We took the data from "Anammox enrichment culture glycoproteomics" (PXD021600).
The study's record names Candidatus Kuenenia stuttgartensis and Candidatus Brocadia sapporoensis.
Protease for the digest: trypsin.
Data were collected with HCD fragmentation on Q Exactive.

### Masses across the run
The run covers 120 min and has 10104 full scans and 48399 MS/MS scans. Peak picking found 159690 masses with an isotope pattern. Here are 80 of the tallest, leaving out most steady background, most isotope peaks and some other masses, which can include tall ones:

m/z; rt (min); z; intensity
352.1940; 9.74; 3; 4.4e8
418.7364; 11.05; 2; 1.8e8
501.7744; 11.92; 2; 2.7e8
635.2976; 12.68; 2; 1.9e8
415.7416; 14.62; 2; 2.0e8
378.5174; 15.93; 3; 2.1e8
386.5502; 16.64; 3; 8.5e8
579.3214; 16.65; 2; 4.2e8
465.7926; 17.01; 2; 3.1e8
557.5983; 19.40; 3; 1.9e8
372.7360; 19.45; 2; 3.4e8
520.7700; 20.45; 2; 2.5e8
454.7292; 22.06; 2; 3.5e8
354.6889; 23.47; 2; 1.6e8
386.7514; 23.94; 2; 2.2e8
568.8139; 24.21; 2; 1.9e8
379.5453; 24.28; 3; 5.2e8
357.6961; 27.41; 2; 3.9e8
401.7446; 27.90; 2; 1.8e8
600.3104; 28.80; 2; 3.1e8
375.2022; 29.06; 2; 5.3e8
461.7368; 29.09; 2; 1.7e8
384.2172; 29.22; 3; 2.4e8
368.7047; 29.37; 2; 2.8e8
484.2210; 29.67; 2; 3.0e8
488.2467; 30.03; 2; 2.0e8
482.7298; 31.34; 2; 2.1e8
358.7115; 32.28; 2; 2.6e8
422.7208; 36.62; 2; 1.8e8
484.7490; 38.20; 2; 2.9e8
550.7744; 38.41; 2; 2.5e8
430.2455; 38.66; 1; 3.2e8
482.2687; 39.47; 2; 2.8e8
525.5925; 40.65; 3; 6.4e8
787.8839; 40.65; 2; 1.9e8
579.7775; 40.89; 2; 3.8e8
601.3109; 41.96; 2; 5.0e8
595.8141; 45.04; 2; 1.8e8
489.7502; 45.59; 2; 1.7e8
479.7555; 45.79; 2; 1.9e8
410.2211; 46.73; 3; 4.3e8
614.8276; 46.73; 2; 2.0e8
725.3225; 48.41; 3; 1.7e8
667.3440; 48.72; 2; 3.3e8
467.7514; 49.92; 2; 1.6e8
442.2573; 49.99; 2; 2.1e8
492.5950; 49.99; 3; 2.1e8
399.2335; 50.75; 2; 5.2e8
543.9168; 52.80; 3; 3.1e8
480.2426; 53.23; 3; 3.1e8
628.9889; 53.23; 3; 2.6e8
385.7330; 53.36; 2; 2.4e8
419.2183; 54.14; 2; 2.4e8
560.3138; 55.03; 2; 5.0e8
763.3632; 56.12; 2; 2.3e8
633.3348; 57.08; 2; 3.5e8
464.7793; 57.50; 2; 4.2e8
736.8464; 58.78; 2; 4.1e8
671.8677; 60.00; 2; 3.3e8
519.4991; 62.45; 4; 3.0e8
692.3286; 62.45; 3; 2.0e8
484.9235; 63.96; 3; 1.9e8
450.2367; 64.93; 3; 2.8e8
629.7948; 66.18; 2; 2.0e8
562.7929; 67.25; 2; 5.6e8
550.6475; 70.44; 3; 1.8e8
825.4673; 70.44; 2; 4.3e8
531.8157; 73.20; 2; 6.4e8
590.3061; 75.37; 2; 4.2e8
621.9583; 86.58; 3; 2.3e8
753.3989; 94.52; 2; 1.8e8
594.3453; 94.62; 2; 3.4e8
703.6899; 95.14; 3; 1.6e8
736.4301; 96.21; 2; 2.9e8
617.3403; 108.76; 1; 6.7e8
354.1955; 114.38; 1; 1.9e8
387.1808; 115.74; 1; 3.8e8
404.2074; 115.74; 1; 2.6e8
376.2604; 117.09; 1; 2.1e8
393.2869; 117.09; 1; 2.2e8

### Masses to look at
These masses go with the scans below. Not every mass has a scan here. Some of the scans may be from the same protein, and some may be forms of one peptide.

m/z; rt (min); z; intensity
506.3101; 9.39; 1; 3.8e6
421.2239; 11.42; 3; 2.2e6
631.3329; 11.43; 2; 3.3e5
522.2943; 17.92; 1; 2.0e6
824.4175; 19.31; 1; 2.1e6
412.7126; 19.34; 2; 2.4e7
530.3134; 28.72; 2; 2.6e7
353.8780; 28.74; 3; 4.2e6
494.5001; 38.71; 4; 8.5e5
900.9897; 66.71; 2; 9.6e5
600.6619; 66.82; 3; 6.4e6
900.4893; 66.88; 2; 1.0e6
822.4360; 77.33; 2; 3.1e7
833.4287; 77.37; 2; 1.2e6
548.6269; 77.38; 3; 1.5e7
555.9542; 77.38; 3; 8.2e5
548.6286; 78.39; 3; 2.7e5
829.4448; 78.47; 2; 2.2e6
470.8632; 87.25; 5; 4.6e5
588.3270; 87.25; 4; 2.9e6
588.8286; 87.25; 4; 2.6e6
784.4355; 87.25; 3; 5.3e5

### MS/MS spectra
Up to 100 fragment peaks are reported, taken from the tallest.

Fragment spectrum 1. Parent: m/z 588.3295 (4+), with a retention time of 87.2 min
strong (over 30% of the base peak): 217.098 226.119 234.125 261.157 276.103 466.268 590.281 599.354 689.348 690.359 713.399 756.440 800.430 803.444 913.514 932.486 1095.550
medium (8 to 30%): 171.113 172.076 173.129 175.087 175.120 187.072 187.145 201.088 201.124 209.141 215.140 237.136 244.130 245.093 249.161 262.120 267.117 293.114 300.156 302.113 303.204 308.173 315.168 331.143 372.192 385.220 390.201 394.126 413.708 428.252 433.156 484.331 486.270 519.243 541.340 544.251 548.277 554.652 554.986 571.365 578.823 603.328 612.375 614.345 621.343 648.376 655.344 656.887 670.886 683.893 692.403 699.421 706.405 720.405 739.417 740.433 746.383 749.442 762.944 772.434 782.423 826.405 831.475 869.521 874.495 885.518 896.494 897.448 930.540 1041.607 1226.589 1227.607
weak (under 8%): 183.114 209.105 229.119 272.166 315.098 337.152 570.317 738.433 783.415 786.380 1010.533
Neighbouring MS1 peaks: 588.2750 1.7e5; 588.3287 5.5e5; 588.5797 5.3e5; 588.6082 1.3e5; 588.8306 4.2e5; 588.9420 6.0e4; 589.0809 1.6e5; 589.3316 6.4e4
Match: RLDTLNSLKDALLAHVAEENK (90%)
Labelled peaks: 261.16 [y2+] | 390.20 [y3+] | 519.24 [y4+] | 590.28 [y5+] | 689.35 [y6+] | 826.41 [y7+] | 413.71 [y7++] | 897.45 [y8+] | 1010.53 [y9+] | 655.34 [y12++] | 385.22 [b3+] | 486.27 [b4+] | 599.35 [b5+] | 713.40 [b6+] | 800.43 [b7+] | 913.51 [b8+] | 1041.61 [b9+] | 578.82 [b10++] | 614.35 [b11++] | 670.89 [b12++] | 762.94 [b14++] | 831.48 [b15++] | 554.65 [b15+++] | 244.13 [y2-NH3+] | 372.19 [y3-H2O+] | 782.42 [b7-H2O+] | 896.49 [b8-NH3+] | 772.43 [a7+] | 885.52 [a8+] | 300.16 [internal DAL] | 308.17 [internal AHV] | 315.17 [internal LNS] | 428.25 [internal LNSL] | 554.99 [b15+++ iso1]
Probably co-isolated: NFSGMMYEISHYGVK (3+), giving 262.12 [b2+] | 303.20 [y3+] | 466.27 [y4+] | 603.33 [y5+] | 690.36 [y6+] | 803.44 [y7+] | 932.49 [y8+] | 1095.55 [y9+] | 1226.59 [y10+]

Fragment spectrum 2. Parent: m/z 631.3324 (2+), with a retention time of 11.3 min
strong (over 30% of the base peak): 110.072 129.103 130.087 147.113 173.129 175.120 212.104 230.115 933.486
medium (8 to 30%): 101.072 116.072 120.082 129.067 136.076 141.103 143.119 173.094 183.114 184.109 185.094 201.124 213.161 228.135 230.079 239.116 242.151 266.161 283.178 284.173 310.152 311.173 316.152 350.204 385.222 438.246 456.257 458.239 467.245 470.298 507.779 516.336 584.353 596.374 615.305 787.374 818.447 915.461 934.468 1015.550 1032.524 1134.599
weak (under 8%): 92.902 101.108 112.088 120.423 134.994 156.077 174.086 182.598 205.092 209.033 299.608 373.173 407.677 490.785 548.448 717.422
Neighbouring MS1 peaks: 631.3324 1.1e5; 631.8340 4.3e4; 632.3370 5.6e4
Match: GATVDSFKATHK (99%)
Labelled peaks: 147.11 [y1+] | 284.17 [y2+] | 385.22 [y3+] | 456.26 [y4+] | 584.35 [y5+] | 818.45 [y7+] | 933.49 [y8+] | 467.25 [y8++] | 129.07 [b2+] | 230.12 [b3+] | 129.10 [y1-H2O+] | 130.09 [y1-NH3+] | 266.16 [y2-H2O+] | 438.25 [y4-H2O+] | 915.46 [y8-H2O+] | 458.24 [y8-H2O++] | 507.78 [y9-H2O++] | 212.10 [b3-H2O+] | 311.17 [b4-H2O+] | 101.07 [a2+] | 173.09 [internal AT] | 173.13 [internal TV-CO] | 183.11 [internal TV-H2O] | 201.12 [internal TV] | 239.12 [internal TH] | 310.15 [internal ATH] | 316.15 [internal TVD] | 101.11 [imm(K)] | 110.07 [imm(H)] | 120.08 [imm(F)]

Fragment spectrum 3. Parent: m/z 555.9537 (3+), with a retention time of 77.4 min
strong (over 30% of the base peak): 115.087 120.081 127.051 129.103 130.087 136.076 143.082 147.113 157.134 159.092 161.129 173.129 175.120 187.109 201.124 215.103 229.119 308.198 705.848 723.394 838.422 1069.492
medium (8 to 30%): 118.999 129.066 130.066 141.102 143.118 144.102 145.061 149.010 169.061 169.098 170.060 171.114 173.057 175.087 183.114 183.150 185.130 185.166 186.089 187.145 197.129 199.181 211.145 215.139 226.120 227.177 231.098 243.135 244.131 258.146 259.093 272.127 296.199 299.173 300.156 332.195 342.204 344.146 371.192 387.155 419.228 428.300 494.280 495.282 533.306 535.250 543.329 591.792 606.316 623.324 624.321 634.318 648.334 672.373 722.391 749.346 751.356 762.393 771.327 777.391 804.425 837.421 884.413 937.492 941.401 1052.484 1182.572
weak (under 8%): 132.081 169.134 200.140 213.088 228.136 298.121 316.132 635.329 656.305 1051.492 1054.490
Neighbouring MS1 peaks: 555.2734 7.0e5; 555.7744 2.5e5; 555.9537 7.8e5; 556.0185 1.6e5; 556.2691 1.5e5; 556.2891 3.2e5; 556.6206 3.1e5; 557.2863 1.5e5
Match: AAIDLLGQIDSQSGQK plus a sodium ion in place of a proton (+21.982 Da), site not determined (90%)
Labelled peaks: 147.11 [y1+] | 332.20 [y3+] | 419.23 [y4+] | 634.32 [y6+] | 771.33 [y7+] | 884.41 [y8+] | 1069.49 [y10+] | 535.25 [y10++] | 1182.57 [y11+] | 591.79 [y11++] | 648.33 [y12++] | 705.85 [y13++] | 762.39 [y14++] | 143.08 [b2+] | 371.19 [b4+] | 129.10 [y1-H2O+] | 130.09 [y1-NH3+] | 258.15 [y2-NH3+] | 115.09 [a2+] | 299.17 [internal LGQ] | 300.16 [internal AID] | 342.20 [internal IDL]

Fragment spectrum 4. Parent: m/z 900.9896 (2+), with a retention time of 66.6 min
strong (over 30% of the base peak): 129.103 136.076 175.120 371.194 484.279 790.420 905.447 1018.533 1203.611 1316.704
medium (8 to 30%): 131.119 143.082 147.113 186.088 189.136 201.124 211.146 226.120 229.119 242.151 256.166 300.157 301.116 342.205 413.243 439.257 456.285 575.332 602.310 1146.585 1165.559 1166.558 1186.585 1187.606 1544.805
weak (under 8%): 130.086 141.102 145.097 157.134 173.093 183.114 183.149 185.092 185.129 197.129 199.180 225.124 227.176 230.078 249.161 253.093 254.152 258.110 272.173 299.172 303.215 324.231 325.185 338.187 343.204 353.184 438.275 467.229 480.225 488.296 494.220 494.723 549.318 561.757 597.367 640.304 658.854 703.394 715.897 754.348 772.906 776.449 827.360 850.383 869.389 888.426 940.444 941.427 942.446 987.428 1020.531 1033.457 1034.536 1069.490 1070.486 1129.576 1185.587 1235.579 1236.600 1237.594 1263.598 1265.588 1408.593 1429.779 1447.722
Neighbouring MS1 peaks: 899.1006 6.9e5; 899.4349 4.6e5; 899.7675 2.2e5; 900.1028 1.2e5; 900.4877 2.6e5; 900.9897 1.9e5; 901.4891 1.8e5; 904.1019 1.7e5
Match: AAIDLLGQIDSQSGQKR as its M+1 isotope (99%)
Labelled peaks: 175.12 [y1+] | 303.22 [y2+] | 488.30 [y4+] | 575.33 [y5+] | 703.39 [y6+] | 790.42 [y7+] | 905.45 [y8+] | 1018.53 [y9+] | 1146.59 [y10+] | 1203.61 [y11+] | 602.31 [y11++] | 1316.70 [y12+] | 658.85 [y12++] | 1429.78 [y13+] | 1544.81 [y14+] | 772.91 [y14++] | 143.08 [b2+] | 256.17 [b3+] | 371.19 [b4+] | 484.28 [b5+] | 597.37 [b6+] | 888.43 [y8-NH3+] | 1186.59 [y11-NH3+] | 353.18 [b4-H2O+] | 456.29 [a5+] | 157.13 [internal AI-CO] | 185.13 [internal AI] | 186.09 [internal GQ] | 199.18 [internal LL-CO] | 201.12 [internal ID-CO] | 227.18 [internal LL] | 229.12 [internal ID] | 242.15 [internal QI] | 299.17 [internal LGQ] | 300.16 [internal AID] | 342.21 [internal IDL] | 413.24 [internal AIDL]

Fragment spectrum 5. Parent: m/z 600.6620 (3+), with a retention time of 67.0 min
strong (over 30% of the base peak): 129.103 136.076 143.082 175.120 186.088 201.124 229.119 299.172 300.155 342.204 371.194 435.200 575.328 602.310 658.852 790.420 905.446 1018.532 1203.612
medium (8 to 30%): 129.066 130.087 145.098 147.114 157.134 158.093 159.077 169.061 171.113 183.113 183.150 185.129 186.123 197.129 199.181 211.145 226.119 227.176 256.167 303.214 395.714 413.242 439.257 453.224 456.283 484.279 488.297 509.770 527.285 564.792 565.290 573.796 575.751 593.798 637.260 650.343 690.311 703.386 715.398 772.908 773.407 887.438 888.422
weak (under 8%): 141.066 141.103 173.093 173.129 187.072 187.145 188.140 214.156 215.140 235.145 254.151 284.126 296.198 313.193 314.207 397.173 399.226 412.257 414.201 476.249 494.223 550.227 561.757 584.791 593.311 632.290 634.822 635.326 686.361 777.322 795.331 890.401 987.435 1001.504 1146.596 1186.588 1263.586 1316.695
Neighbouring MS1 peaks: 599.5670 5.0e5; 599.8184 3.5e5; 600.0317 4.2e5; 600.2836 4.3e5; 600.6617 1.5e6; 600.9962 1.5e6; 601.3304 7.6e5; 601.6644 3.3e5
Compared with scan 3, this peptide measures about 134.12 Da heavier. Shared peaks include that scan's b2+ and b4+. Moved by the same mass, divided by the ion's charge: scan 3's y7+ to 905.45 (y8+ here), y8+ to 1018.53 (y9+ here), y10+ to 1203.61 (y11+ here), y10++ to 602.31 (y11++ here), y11+ to 1316.70 (y12+ here).
Match: AAIDLLGQIDSQSGQKR (99%)
Labelled peaks: 175.12 [y1+] | 303.21 [y2+] | 488.30 [y4+] | 575.33 [y5+] | 703.39 [y6+] | 790.42 [y7+] | 395.71 [y7++] | 905.45 [y8+] | 453.22 [y8++] | 1018.53 [y9+] | 509.77 [y9++] | 1146.60 [y10+] | 573.80 [y10++] | 1203.61 [y11+] | 602.31 [y11++] | 1316.70 [y12+] | 658.85 [y12++] | 715.40 [y13++] | 772.91 [y14++] | 143.08 [b2+] | 256.17 [b3+] | 371.19 [b4+] | 484.28 [b5+] | 158.09 [y1-NH3+] | 686.36 [y6-NH3+] | 887.44 [y8-H2O+] | 888.42 [y8-NH3+] | 1001.50 [y9-NH3+] | 564.79 [y10-H2O++] | 565.29 [y10-NH3++] | 1186.59 [y11-NH3+] | 593.80 [y11-NH3++] | 650.34 [y12-NH3++] | 456.28 [a5+] | 157.13 [internal AI-CO] | 171.11 [internal LG] | 185.13 [internal AI] | 186.09 [internal GQ] | 199.18 [internal LL-CO] | 201.12 [internal ID-CO] | 227.18 [internal LL] | 229.12 [internal ID] | 299.17 [internal LGQ] | 300.16 [internal AID] | 342.20 [internal IDL] | 399.23 [internal DLLG] | 412.26 [internal LLGQ] | 413.24 [internal AIDL] | 414.20 [internal GQID] | 773.41 [y14++ iso1]

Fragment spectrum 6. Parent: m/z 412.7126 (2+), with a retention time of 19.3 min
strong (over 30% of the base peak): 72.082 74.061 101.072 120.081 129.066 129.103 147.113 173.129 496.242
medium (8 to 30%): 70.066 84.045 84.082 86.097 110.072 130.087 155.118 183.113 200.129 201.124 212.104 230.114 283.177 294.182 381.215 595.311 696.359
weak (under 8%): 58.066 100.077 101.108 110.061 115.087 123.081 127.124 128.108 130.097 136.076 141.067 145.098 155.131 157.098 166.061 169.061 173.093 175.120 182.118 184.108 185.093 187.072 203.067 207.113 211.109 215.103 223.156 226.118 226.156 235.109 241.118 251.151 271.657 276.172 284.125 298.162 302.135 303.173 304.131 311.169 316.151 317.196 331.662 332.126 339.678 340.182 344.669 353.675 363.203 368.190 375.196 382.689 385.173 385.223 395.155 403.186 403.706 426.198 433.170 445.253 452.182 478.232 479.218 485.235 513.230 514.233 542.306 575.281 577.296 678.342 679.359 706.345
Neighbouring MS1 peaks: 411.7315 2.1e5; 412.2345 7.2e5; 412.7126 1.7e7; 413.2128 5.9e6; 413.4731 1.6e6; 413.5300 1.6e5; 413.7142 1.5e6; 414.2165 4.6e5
Compared with scan 2, the neutral mass is about 437.24 Da lighter. Shared peaks include scan 2's b2+, b3+ and y1+. Moved by the same mass: scan 2's y7+ to 381.22 (y3+ here), y8+ to 496.24 (y4+ here).
Match: GATVDSFK (99%)
Labelled peaks: 147.11 [y1+] | 294.18 [y2+] | 381.22 [y3+] | 496.24 [y4+] | 595.31 [y5+] | 298.16 [y5++] | 696.36 [y6+] | 129.07 [b2+] | 230.11 [b3+] | 129.10 [y1-H2O+] | 130.09 [y1-NH3+] | 276.17 [y2-H2O+] | 363.20 [y3-H2O+] | 478.23 [y4-H2O+] | 479.22 [y4-NH3+] | 577.30 [y5-H2O+] | 678.34 [y6-H2O+] | 339.68 [y6-H2O++] | 375.20 [y7-H2O++] | 212.10 [b3-H2O+] | 311.17 [b4-H2O+] | 426.20 [b5-H2O+] | 513.23 [b6-H2O+] | 101.07 [a2+] | 403.71 [parent-H2O++] | 145.10 [internal AT-CO] | 173.09 [internal AT] | 173.13 [internal TV-CO] | 183.11 [internal TV-H2O] | 201.12 [internal TV] | 203.07 [internal DS] | 207.11 [internal SF-CO] | 215.10 [internal VD] | 235.11 [internal SF] | 284.13 [internal VDS-H2O] | 302.14 [internal VDS] | 316.15 [internal TVD] | 403.19 [internal TVDS] | 72.08 [imm(V)] | 74.06 [imm(T)] | 84.08 [imm(K-NH3)] | 101.11 [imm(K)] | 120.08 [imm(F)]

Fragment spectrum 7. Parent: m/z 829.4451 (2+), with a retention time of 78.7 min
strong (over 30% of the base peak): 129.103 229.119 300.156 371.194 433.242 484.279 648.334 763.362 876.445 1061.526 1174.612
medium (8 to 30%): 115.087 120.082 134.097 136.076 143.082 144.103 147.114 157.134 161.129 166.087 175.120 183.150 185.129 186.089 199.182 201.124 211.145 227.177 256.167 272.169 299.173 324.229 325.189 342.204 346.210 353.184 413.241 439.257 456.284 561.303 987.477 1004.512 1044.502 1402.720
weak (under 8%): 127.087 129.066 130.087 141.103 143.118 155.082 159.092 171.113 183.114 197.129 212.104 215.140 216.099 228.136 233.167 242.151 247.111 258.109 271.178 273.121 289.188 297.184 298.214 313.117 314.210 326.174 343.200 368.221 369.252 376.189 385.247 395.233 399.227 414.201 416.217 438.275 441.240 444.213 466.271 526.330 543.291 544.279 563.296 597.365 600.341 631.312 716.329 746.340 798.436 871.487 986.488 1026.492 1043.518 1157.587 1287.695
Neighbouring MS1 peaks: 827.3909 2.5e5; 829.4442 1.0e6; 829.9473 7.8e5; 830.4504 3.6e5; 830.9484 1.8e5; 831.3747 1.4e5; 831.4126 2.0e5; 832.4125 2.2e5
Match: not identified

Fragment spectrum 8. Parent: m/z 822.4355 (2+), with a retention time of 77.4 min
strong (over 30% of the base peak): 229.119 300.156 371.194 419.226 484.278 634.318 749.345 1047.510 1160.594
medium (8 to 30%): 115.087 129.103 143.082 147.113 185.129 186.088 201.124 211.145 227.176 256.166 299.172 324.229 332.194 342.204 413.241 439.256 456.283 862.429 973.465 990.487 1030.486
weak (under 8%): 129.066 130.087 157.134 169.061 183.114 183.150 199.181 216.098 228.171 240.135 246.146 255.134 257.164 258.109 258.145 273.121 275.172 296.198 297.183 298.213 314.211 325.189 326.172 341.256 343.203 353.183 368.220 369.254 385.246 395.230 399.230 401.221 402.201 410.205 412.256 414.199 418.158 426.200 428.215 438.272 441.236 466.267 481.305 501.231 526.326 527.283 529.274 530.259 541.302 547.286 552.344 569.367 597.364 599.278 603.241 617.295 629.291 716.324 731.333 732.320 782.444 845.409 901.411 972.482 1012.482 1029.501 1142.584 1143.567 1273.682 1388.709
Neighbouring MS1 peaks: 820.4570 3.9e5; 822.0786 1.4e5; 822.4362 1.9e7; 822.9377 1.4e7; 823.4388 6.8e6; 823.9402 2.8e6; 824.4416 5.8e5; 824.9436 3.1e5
Against scan 3, the neutral mass is about 21.98 Da lighter. The peaks in common include scan 3's b2+, b4+, y1+, y3+, y4+ and y6+. Moved by the same mass: that scan's y7+ to 749.35, y8+ to 862.43, y10+ to 1047.51, y11+ to 1160.59.
Match: AAIDLLGQIDSQSGQK (99%)
Labelled peaks: 147.11 [y1+] | 275.17 [y2+] | 332.19 [y3+] | 419.23 [y4+] | 547.29 [y5+] | 634.32 [y6+] | 749.35 [y7+] | 862.43 [y8+] | 990.49 [y9+] | 1047.51 [y10+] | 1160.59 [y11+] | 1273.68 [y12+] | 1388.71 [y13+] | 143.08 [b2+] | 256.17 [b3+] | 371.19 [b4+] | 484.28 [b5+] | 597.36 [b6+] | 782.44 [b8+] | 129.10 [y1-H2O+] | 130.09 [y1-NH3+] | 257.16 [y2-H2O+] | 258.15 [y2-NH3+] | 402.20 [y4-NH3+] | 529.27 [y5-H2O+] | 530.26 [y5-NH3+] | 617.30 [y6-NH3+] | 731.33 [y7-H2O+] | 732.32 [y7-NH3+] | 845.41 [y8-NH3+] | 972.48 [y9-H2O+] | 973.47 [y9-NH3+] | 1029.50 [y10-H2O+] | 1030.49 [y10-NH3+] | 1142.58 [y11-H2O+] | 1143.57 [y11-NH3+] | 353.18 [b4-H2O+] | 466.27 [b5-H2O+] | 115.09 [a2+] | 228.17 [a3+] | 456.28 [a5+] | 569.37 [a6+] | 157.13 [internal AI-CO] | 185.13 [internal AI] | 186.09 [internal GQ] | 199.18 [internal LL-CO] | 201.12 [internal ID-CO] | 216.10 [internal SQ] | 227.18 [internal LL] | 229.12 [internal ID] | 273.12 [internal QSG] | 299.17 [internal LGQ] | 300.16 [internal AID] | 342.20 [internal IDL] | 412.26 [internal LLGQ] | 413.24 [internal AIDL] | 414.20 [internal GQID] | 418.16 [internal DSQS]

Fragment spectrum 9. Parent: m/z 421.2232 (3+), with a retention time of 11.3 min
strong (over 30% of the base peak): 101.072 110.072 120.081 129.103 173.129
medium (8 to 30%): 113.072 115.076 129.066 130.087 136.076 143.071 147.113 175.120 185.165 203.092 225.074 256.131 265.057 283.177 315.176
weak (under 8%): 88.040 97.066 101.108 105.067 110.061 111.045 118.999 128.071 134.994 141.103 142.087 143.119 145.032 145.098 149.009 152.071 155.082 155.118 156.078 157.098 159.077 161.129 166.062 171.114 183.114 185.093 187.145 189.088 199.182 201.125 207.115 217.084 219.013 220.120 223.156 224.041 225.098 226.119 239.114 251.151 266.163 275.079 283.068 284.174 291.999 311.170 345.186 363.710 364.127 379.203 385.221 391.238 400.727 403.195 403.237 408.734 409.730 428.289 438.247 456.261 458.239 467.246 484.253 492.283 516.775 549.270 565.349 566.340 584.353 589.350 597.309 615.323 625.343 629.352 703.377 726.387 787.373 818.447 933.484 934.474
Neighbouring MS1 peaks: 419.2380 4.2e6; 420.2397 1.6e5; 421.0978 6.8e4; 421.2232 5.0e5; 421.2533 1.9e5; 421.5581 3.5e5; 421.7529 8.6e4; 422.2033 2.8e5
Same neutral mass as scan 2, in a different charge state and at about the same time. Shared peaks include that scan's y1+, y2+, y3+, y4+, y5+, y7+, y8+ and y8++.
Match: GATVDSFKATHK (99%)
Labelled peaks: 147.11 [y1+] | 284.17 [y2+] | 385.22 [y3+] | 456.26 [y4+] | 584.35 [y5+] | 818.45 [y7+] | 409.73 [y7++] | 933.48 [y8+] | 467.25 [y8++] | 516.78 [y9++] | 129.07 [b2+] | 129.10 [y1-H2O+] | 130.09 [y1-NH3+] | 266.16 [y2-H2O+] | 438.25 [y4-H2O+] | 220.12 [y4-NH3++] | 566.34 [y5-H2O+] | 400.73 [y7-H2O++] | 458.24 [y8-H2O++] | 311.17 [b4-H2O+] | 549.27 [b11-H2O++] | 101.07 [a2+] | 88.04 [imm(D)] | 101.11 [imm(K)] | 110.07 [imm(H)] | 120.08 [imm(F)]

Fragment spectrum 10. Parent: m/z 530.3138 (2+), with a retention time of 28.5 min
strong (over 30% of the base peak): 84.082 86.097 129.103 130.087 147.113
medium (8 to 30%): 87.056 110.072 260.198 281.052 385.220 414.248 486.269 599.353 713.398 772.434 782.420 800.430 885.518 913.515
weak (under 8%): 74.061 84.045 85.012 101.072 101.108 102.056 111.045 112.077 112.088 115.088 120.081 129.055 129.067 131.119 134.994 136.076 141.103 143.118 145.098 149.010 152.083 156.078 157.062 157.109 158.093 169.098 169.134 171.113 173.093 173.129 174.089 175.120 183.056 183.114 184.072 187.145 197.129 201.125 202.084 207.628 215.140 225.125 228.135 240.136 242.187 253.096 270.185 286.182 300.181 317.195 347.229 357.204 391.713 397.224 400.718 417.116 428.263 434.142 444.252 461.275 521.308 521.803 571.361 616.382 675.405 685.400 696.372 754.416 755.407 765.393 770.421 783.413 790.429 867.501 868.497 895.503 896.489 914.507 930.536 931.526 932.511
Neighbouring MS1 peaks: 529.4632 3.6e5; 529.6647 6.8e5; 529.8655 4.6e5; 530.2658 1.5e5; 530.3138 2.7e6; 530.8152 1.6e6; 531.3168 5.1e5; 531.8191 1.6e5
Relative to scan 1, this peptide measures about 1290.68 Da lighter. The peaks in common include that scan's b3+, b4+, b5+, b6+, b7+ and b8+.
Match: RLDTLNSLK (99%)
Labelled peaks: 147.11 [y1+] | 260.20 [y2+] | 347.23 [y3+] | 461.28 [y4+] | 675.41 [y6+] | 790.43 [y7+] | 385.22 [b3+] | 486.27 [b4+] | 599.35 [b5+] | 300.18 [b5++] | 713.40 [b6+] | 357.20 [b6++] | 800.43 [b7+] | 400.72 [b7++] | 913.52 [b8+] | 129.10 [y1-H2O+] | 130.09 [y1-NH3+] | 242.19 [y2-H2O+] | 696.37 [b6-NH3+] | 782.42 [b7-H2O+] | 391.71 [b7-H2O++] | 895.50 [b8-H2O+] | 896.49 [b8-NH3+] | 571.36 [a5+] | 685.40 [a6+] | 772.43 [a7+] | 885.52 [a8+] | 521.31 [parent-H2O++] | 521.80 [parent-NH3++] | 173.13 [internal SL-CO] | 174.09 [internal NS-CO] | 183.11 [internal SL-H2O] | 184.07 [internal NS-H2O] | 187.15 [internal TL-CO] | 197.13 [internal TL-H2O] | 201.13 [internal SL] | 202.08 [internal NS] | 215.14 [internal TL] | 228.14 [internal LN] | 74.06 [imm(T)] | 84.08 [imm(K-NH3)] | 86.10 [imm(L/I)] | 87.06 [imm(N)] | 101.11 [imm(K)] | 112.09 [imm(R-NH3)]

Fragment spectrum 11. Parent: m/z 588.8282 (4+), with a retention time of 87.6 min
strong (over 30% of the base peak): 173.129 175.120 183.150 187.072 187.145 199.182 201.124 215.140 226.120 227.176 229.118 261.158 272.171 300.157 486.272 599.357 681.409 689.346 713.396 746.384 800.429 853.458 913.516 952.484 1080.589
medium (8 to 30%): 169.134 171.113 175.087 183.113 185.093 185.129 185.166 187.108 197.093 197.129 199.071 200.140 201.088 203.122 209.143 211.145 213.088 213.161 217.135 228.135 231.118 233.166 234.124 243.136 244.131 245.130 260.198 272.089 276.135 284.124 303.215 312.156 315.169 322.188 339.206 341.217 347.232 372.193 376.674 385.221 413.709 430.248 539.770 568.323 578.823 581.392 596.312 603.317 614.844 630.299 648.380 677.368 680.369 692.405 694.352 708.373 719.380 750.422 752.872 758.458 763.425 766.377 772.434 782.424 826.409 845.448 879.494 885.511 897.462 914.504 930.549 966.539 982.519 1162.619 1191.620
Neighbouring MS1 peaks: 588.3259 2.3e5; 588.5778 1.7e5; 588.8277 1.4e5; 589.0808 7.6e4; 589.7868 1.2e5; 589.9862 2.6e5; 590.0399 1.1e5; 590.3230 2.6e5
Match: RLDTLNSLKDALLAHVAEENK as its M+2 isotope (99%)
Labelled peaks: 261.16 [y2+] | 689.35 [y6+] | 826.41 [y7+] | 413.71 [y7++] | 719.38 [y13++] | 385.22 [b3+] | 486.27 [b4+] | 599.36 [b5+] | 713.40 [b6+] | 800.43 [b7+] | 913.52 [b8+] | 578.82 [b10++] | 244.13 [y2-NH3+] | 372.19 [y3-H2O+] | 782.42 [b7-H2O+] | 772.43 [a7+]

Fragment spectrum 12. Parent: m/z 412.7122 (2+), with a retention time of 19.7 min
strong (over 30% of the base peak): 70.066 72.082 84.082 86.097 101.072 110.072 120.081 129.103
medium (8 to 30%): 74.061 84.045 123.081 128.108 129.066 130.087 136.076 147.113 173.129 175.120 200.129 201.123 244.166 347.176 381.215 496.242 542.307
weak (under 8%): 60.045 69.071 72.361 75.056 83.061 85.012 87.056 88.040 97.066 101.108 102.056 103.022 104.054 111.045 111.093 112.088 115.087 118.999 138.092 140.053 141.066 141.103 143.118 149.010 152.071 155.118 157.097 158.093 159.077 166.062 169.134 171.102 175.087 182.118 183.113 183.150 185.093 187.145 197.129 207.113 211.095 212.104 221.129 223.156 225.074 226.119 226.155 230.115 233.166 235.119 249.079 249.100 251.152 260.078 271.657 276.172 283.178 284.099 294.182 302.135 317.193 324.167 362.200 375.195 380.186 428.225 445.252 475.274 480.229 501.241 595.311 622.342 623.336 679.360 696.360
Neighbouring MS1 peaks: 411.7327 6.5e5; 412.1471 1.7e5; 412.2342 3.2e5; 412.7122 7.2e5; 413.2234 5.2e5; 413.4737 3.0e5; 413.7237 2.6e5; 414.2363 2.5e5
The same precursor as scan 6 and at about the same time. Shared peaks include that scan's b2+, b3+, y1+, y2+, y3+, y4+, y5+ and y6+.
Match: GATVDSFK (99%)
Labelled peaks: 147.11 [y1+] | 294.18 [y2+] | 381.22 [y3+] | 496.24 [y4+] | 595.31 [y5+] | 696.36 [y6+] | 129.07 [b2+] | 230.12 [b3+] | 129.10 [y1-H2O+] | 130.09 [y1-NH3+] | 276.17 [y2-H2O+] | 375.20 [y7-H2O++] | 212.10 [b3-H2O+] | 101.07 [a2+] | 302.14 [internal VDS] | 60.05 [imm(S)] | 72.08 [imm(V)] | 74.06 [imm(T)] | 84.08 [imm(K-NH3)] | 88.04 [imm(D)] | 101.11 [imm(K)] | 120.08 [imm(F)]

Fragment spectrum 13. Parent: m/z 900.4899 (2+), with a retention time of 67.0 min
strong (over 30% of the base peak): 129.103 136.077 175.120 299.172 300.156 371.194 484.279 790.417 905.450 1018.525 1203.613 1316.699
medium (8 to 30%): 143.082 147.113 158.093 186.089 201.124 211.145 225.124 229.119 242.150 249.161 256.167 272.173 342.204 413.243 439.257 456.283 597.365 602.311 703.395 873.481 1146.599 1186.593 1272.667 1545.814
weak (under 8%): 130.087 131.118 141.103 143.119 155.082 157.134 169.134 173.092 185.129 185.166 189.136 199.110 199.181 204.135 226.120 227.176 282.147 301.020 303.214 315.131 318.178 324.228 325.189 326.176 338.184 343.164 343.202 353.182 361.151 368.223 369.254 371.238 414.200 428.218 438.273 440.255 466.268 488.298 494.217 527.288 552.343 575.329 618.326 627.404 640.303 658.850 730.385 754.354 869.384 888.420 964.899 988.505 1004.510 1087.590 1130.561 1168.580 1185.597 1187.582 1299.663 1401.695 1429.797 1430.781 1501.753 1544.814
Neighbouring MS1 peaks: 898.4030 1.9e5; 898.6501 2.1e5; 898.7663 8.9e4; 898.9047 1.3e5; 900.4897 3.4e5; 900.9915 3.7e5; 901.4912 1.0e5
The same neutral mass as scan 5, at another charge and at about the same time. Shared peaks include scan 5's y7+, y8+, y9+, y10+, y11+, y11++, y12+ and y12++.
Match: AAIDLLGQIDSQSGQKR (99%)
Labelled peaks: 175.12 [y1+] | 303.21 [y2+] | 488.30 [y4+] | 575.33 [y5+] | 703.40 [y6+] | 790.42 [y7+] | 905.45 [y8+] | 1018.53 [y9+] | 1146.60 [y10+] | 1203.61 [y11+] | 602.31 [y11++] | 1316.70 [y12+] | 658.85 [y12++] | 1429.80 [y13+] | 1544.81 [y14+] | 143.08 [b2+] | 256.17 [b3+] | 371.19 [b4+] | 484.28 [b5+] | 597.37 [b6+] | 158.09 [y1-NH3+] | 888.42 [y8-NH3+] | 1185.60 [y11-H2O+] | 1186.59 [y11-NH3+] | 1299.66 [y12-NH3+] | 353.18 [b4-H2O+] | 466.27 [b5-H2O+] | 343.20 [a4+] | 456.28 [a5+] | 157.13 [internal AI-CO] | 185.13 [internal AI] | 186.09 [internal GQ] | 199.18 [internal LL-CO] | 201.12 [internal ID-CO] | 227.18 [internal LL] | 229.12 [internal ID] | 242.15 [internal QI] | 299.17 [internal LGQ] | 300.16 [internal AID] | 342.20 [internal IDL] | 413.24 [internal AIDL] | 414.20 [internal GQID] | 1545.81 [y14+ iso1]

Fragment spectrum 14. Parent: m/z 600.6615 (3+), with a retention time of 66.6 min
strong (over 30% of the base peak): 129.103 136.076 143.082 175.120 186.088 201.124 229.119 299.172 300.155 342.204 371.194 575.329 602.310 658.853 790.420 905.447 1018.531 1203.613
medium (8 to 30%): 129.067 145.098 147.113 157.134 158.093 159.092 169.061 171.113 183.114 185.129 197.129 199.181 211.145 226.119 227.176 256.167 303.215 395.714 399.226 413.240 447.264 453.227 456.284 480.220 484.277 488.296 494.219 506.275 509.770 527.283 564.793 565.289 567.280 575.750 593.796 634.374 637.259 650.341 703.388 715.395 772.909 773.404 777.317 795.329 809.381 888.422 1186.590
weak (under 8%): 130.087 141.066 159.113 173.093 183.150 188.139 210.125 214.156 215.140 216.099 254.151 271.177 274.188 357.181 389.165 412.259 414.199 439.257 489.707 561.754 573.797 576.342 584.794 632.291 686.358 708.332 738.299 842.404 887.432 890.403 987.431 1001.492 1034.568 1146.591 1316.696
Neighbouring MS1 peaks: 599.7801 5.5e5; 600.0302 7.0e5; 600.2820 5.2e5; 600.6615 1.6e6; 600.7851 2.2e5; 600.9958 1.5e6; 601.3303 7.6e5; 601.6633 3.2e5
The same precursor as scan 5 and at about the same time. The peaks in common include that scan's y10+, y10++, y11+, y11++, y12+, y12++, y13++ and y14++.
Match: AAIDLLGQIDSQSGQKR (99%)
Labelled peaks: 175.12 [y1+] | 303.22 [y2+] | 488.30 [y4+] | 575.33 [y5+] | 703.39 [y6+] | 790.42 [y7+] | 395.71 [y7++] | 905.45 [y8+] | 453.23 [y8++] | 1018.53 [y9+] | 509.77 [y9++] | 1146.59 [y10+] | 573.80 [y10++] | 1203.61 [y11+] | 602.31 [y11++] | 1316.70 [y12+] | 658.85 [y12++] | 715.40 [y13++] | 772.91 [y14++] | 143.08 [b2+] | 256.17 [b3+] | 371.19 [b4+] | 484.28 [b5+] | 158.09 [y1-NH3+] | 686.36 [y6-NH3+] | 887.43 [y8-H2O+] | 888.42 [y8-NH3+] | 564.79 [y10-H2O++] | 565.29 [y10-NH3++] | 1186.59 [y11-NH3+] | 593.80 [y11-NH3++] | 650.34 [y12-NH3++] | 456.28 [a5+] | 157.13 [internal AI-CO] | 171.11 [internal LG] | 185.13 [internal AI] | 186.09 [internal GQ] | 199.18 [internal LL-CO] | 201.12 [internal ID-CO] | 216.10 [internal SQ] | 227.18 [internal LL] | 229.12 [internal ID] | 299.17 [internal LGQ] | 300.16 [internal AID] | 342.20 [internal IDL] | 357.18 [internal QID] | 399.23 [internal DLLG] | 412.26 [internal LLGQ] | 413.24 [internal AIDL] | 414.20 [internal GQID] | 773.40 [y14++ iso1]

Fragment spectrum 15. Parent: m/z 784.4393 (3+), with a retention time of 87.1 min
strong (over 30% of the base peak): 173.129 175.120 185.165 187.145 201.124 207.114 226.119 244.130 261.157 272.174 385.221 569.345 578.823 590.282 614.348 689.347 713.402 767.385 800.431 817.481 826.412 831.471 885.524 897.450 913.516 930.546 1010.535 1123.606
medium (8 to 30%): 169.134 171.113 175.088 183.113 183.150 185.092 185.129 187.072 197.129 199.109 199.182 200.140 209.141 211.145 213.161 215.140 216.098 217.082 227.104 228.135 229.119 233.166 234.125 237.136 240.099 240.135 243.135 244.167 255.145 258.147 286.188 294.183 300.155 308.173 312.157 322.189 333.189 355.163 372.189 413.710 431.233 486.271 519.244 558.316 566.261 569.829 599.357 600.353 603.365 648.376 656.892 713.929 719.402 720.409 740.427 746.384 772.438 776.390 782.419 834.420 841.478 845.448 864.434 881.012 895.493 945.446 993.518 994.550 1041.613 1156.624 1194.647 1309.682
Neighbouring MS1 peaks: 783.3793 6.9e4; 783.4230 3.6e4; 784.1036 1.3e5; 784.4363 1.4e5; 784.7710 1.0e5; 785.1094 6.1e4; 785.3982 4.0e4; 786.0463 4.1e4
Match: RLDTLNSLKDALLAHVAEENK as its M+1 isotope (90%)
Labelled peaks: 261.16 [y2+] | 519.24 [y4+] | 590.28 [y5+] | 689.35 [y6+] | 826.41 [y7+] | 413.71 [y7++] | 897.45 [y8+] | 1010.54 [y9+] | 1123.61 [y10+] | 1194.65 [y11+] | 1309.68 [y12+] | 719.40 [y13++] | 385.22 [b3+] | 486.27 [b4+] | 599.36 [b5+] | 713.40 [b6+] | 800.43 [b7+] | 913.52 [b8+] | 1041.61 [b9+] | 578.82 [b10++] | 614.35 [b11++] | 831.47 [b15++] | 881.01 [b16++] | 244.13 [y2-NH3+] | 372.19 [y3-H2O+] | 993.52 [y9-NH3+] | 782.42 [b7-H2O+] | 895.49 [b8-H2O+] | 772.44 [a7+] | 885.52 [a8+] | 308.17 [internal AHV] | 322.19 [internal LAH]

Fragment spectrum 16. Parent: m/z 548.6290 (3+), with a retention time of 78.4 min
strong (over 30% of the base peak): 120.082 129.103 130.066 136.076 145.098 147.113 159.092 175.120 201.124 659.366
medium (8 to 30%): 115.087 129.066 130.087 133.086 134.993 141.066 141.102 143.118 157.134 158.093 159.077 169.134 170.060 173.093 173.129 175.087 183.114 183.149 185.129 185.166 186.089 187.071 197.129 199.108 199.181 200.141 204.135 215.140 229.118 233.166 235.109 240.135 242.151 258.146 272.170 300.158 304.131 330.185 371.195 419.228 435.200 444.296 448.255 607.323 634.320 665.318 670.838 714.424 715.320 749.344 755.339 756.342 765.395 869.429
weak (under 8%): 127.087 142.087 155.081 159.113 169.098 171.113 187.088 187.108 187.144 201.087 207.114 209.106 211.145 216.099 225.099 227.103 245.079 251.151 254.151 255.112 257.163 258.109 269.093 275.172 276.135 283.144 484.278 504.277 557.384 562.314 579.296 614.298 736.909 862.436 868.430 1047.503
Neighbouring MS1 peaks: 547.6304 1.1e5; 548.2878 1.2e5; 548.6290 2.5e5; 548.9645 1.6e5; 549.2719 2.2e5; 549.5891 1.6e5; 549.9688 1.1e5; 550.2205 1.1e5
The same neutral mass as scan 8, at another charge. Recurring here: that scan's b5+, y1+, y2+, y4+, y6+, y7+, y8+ and y10+.
Match: AAIDLLGQIDSQSGQK (90%)
Labelled peaks: 147.11 [y1+] | 275.17 [y2+] | 419.23 [y4+] | 634.32 [y6+] | 749.34 [y7+] | 862.44 [y8+] | 1047.50 [y10+] | 371.20 [b4+] | 484.28 [b5+] | 129.10 [y1-H2O+] | 130.09 [y1-NH3+] | 257.16 [y2-H2O+] | 258.15 [y2-NH3+] | 115.09 [a2+]

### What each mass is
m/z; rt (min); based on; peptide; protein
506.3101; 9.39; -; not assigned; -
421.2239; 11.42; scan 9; GATVDSFKATHK; Hemerythrin-like domain-containing protein (Q1Q4G9)
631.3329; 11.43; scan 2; GATVDSFKATHK; Hemerythrin-like domain-containing protein (Q1Q4G9)
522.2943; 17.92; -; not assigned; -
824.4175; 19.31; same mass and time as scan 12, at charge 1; GATVDSFK; Hemerythrin-like domain-containing protein (Q1Q4G9)
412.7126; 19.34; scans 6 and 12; GATVDSFK; Hemerythrin-like domain-containing protein (Q1Q4G9)
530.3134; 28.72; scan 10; RLDTLNSLK; Hemerythrin-like domain-containing protein (Q1Q4G9)
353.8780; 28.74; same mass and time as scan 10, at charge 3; RLDTLNSLK; Hemerythrin-like domain-containing protein (Q1Q4G9)
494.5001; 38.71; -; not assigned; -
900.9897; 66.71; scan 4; AAIDLLGQIDSQSGQKR as its M+1 isotope; Hemerythrin-like domain-containing protein (Q1Q4G9)
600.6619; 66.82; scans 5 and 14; AAIDLLGQIDSQSGQKR; Hemerythrin-like domain-containing protein (Q1Q4G9)
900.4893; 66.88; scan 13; AAIDLLGQIDSQSGQKR; Hemerythrin-like domain-containing protein (Q1Q4G9)
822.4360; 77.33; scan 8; AAIDLLGQIDSQSGQK; Hemerythrin-like domain-containing protein (Q1Q4G9)
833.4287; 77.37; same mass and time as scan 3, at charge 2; AAIDLLGQIDSQSGQK plus a sodium ion in place of a proton (+21.982 Da), site not determined; Hemerythrin-like domain-containing protein (Q1Q4G9)
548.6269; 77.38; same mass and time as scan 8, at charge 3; AAIDLLGQIDSQSGQK; Hemerythrin-like domain-containing protein (Q1Q4G9)
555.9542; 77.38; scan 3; AAIDLLGQIDSQSGQK with a sodium ion in place of a proton (+21.982 Da); the site is not settled; Hemerythrin-like domain-containing protein (Q1Q4G9)
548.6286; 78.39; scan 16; AAIDLLGQIDSQSGQK; Hemerythrin-like domain-containing protein (Q1Q4G9)
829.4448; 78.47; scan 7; not assigned; -
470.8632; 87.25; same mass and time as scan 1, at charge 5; RLDTLNSLKDALLAHVAEENK; Hemerythrin-like domain-containing protein (Q1Q4G9)
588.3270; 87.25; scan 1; RLDTLNSLKDALLAHVAEENK; Hemerythrin-like domain-containing protein (Q1Q4G9)
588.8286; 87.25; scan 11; RLDTLNSLKDALLAHVAEENK as its M+2 isotope; Hemerythrin-like domain-containing protein (Q1Q4G9)
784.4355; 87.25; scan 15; RLDTLNSLKDALLAHVAEENK as its M+1 isotope; Hemerythrin-like domain-containing protein (Q1Q4G9)

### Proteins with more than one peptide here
- Scans 1, 2, 3, 4, 5, 6, 8, 9, 10, 11, 12, 13, 14, 15 and 16: 6 peptides of Hemerythrin-like domain-containing protein (KsCSTR_33310, Q1Q4G9, Kuenenia stuttgartiensis). These scans cover residues 2-50 of its 132 residues.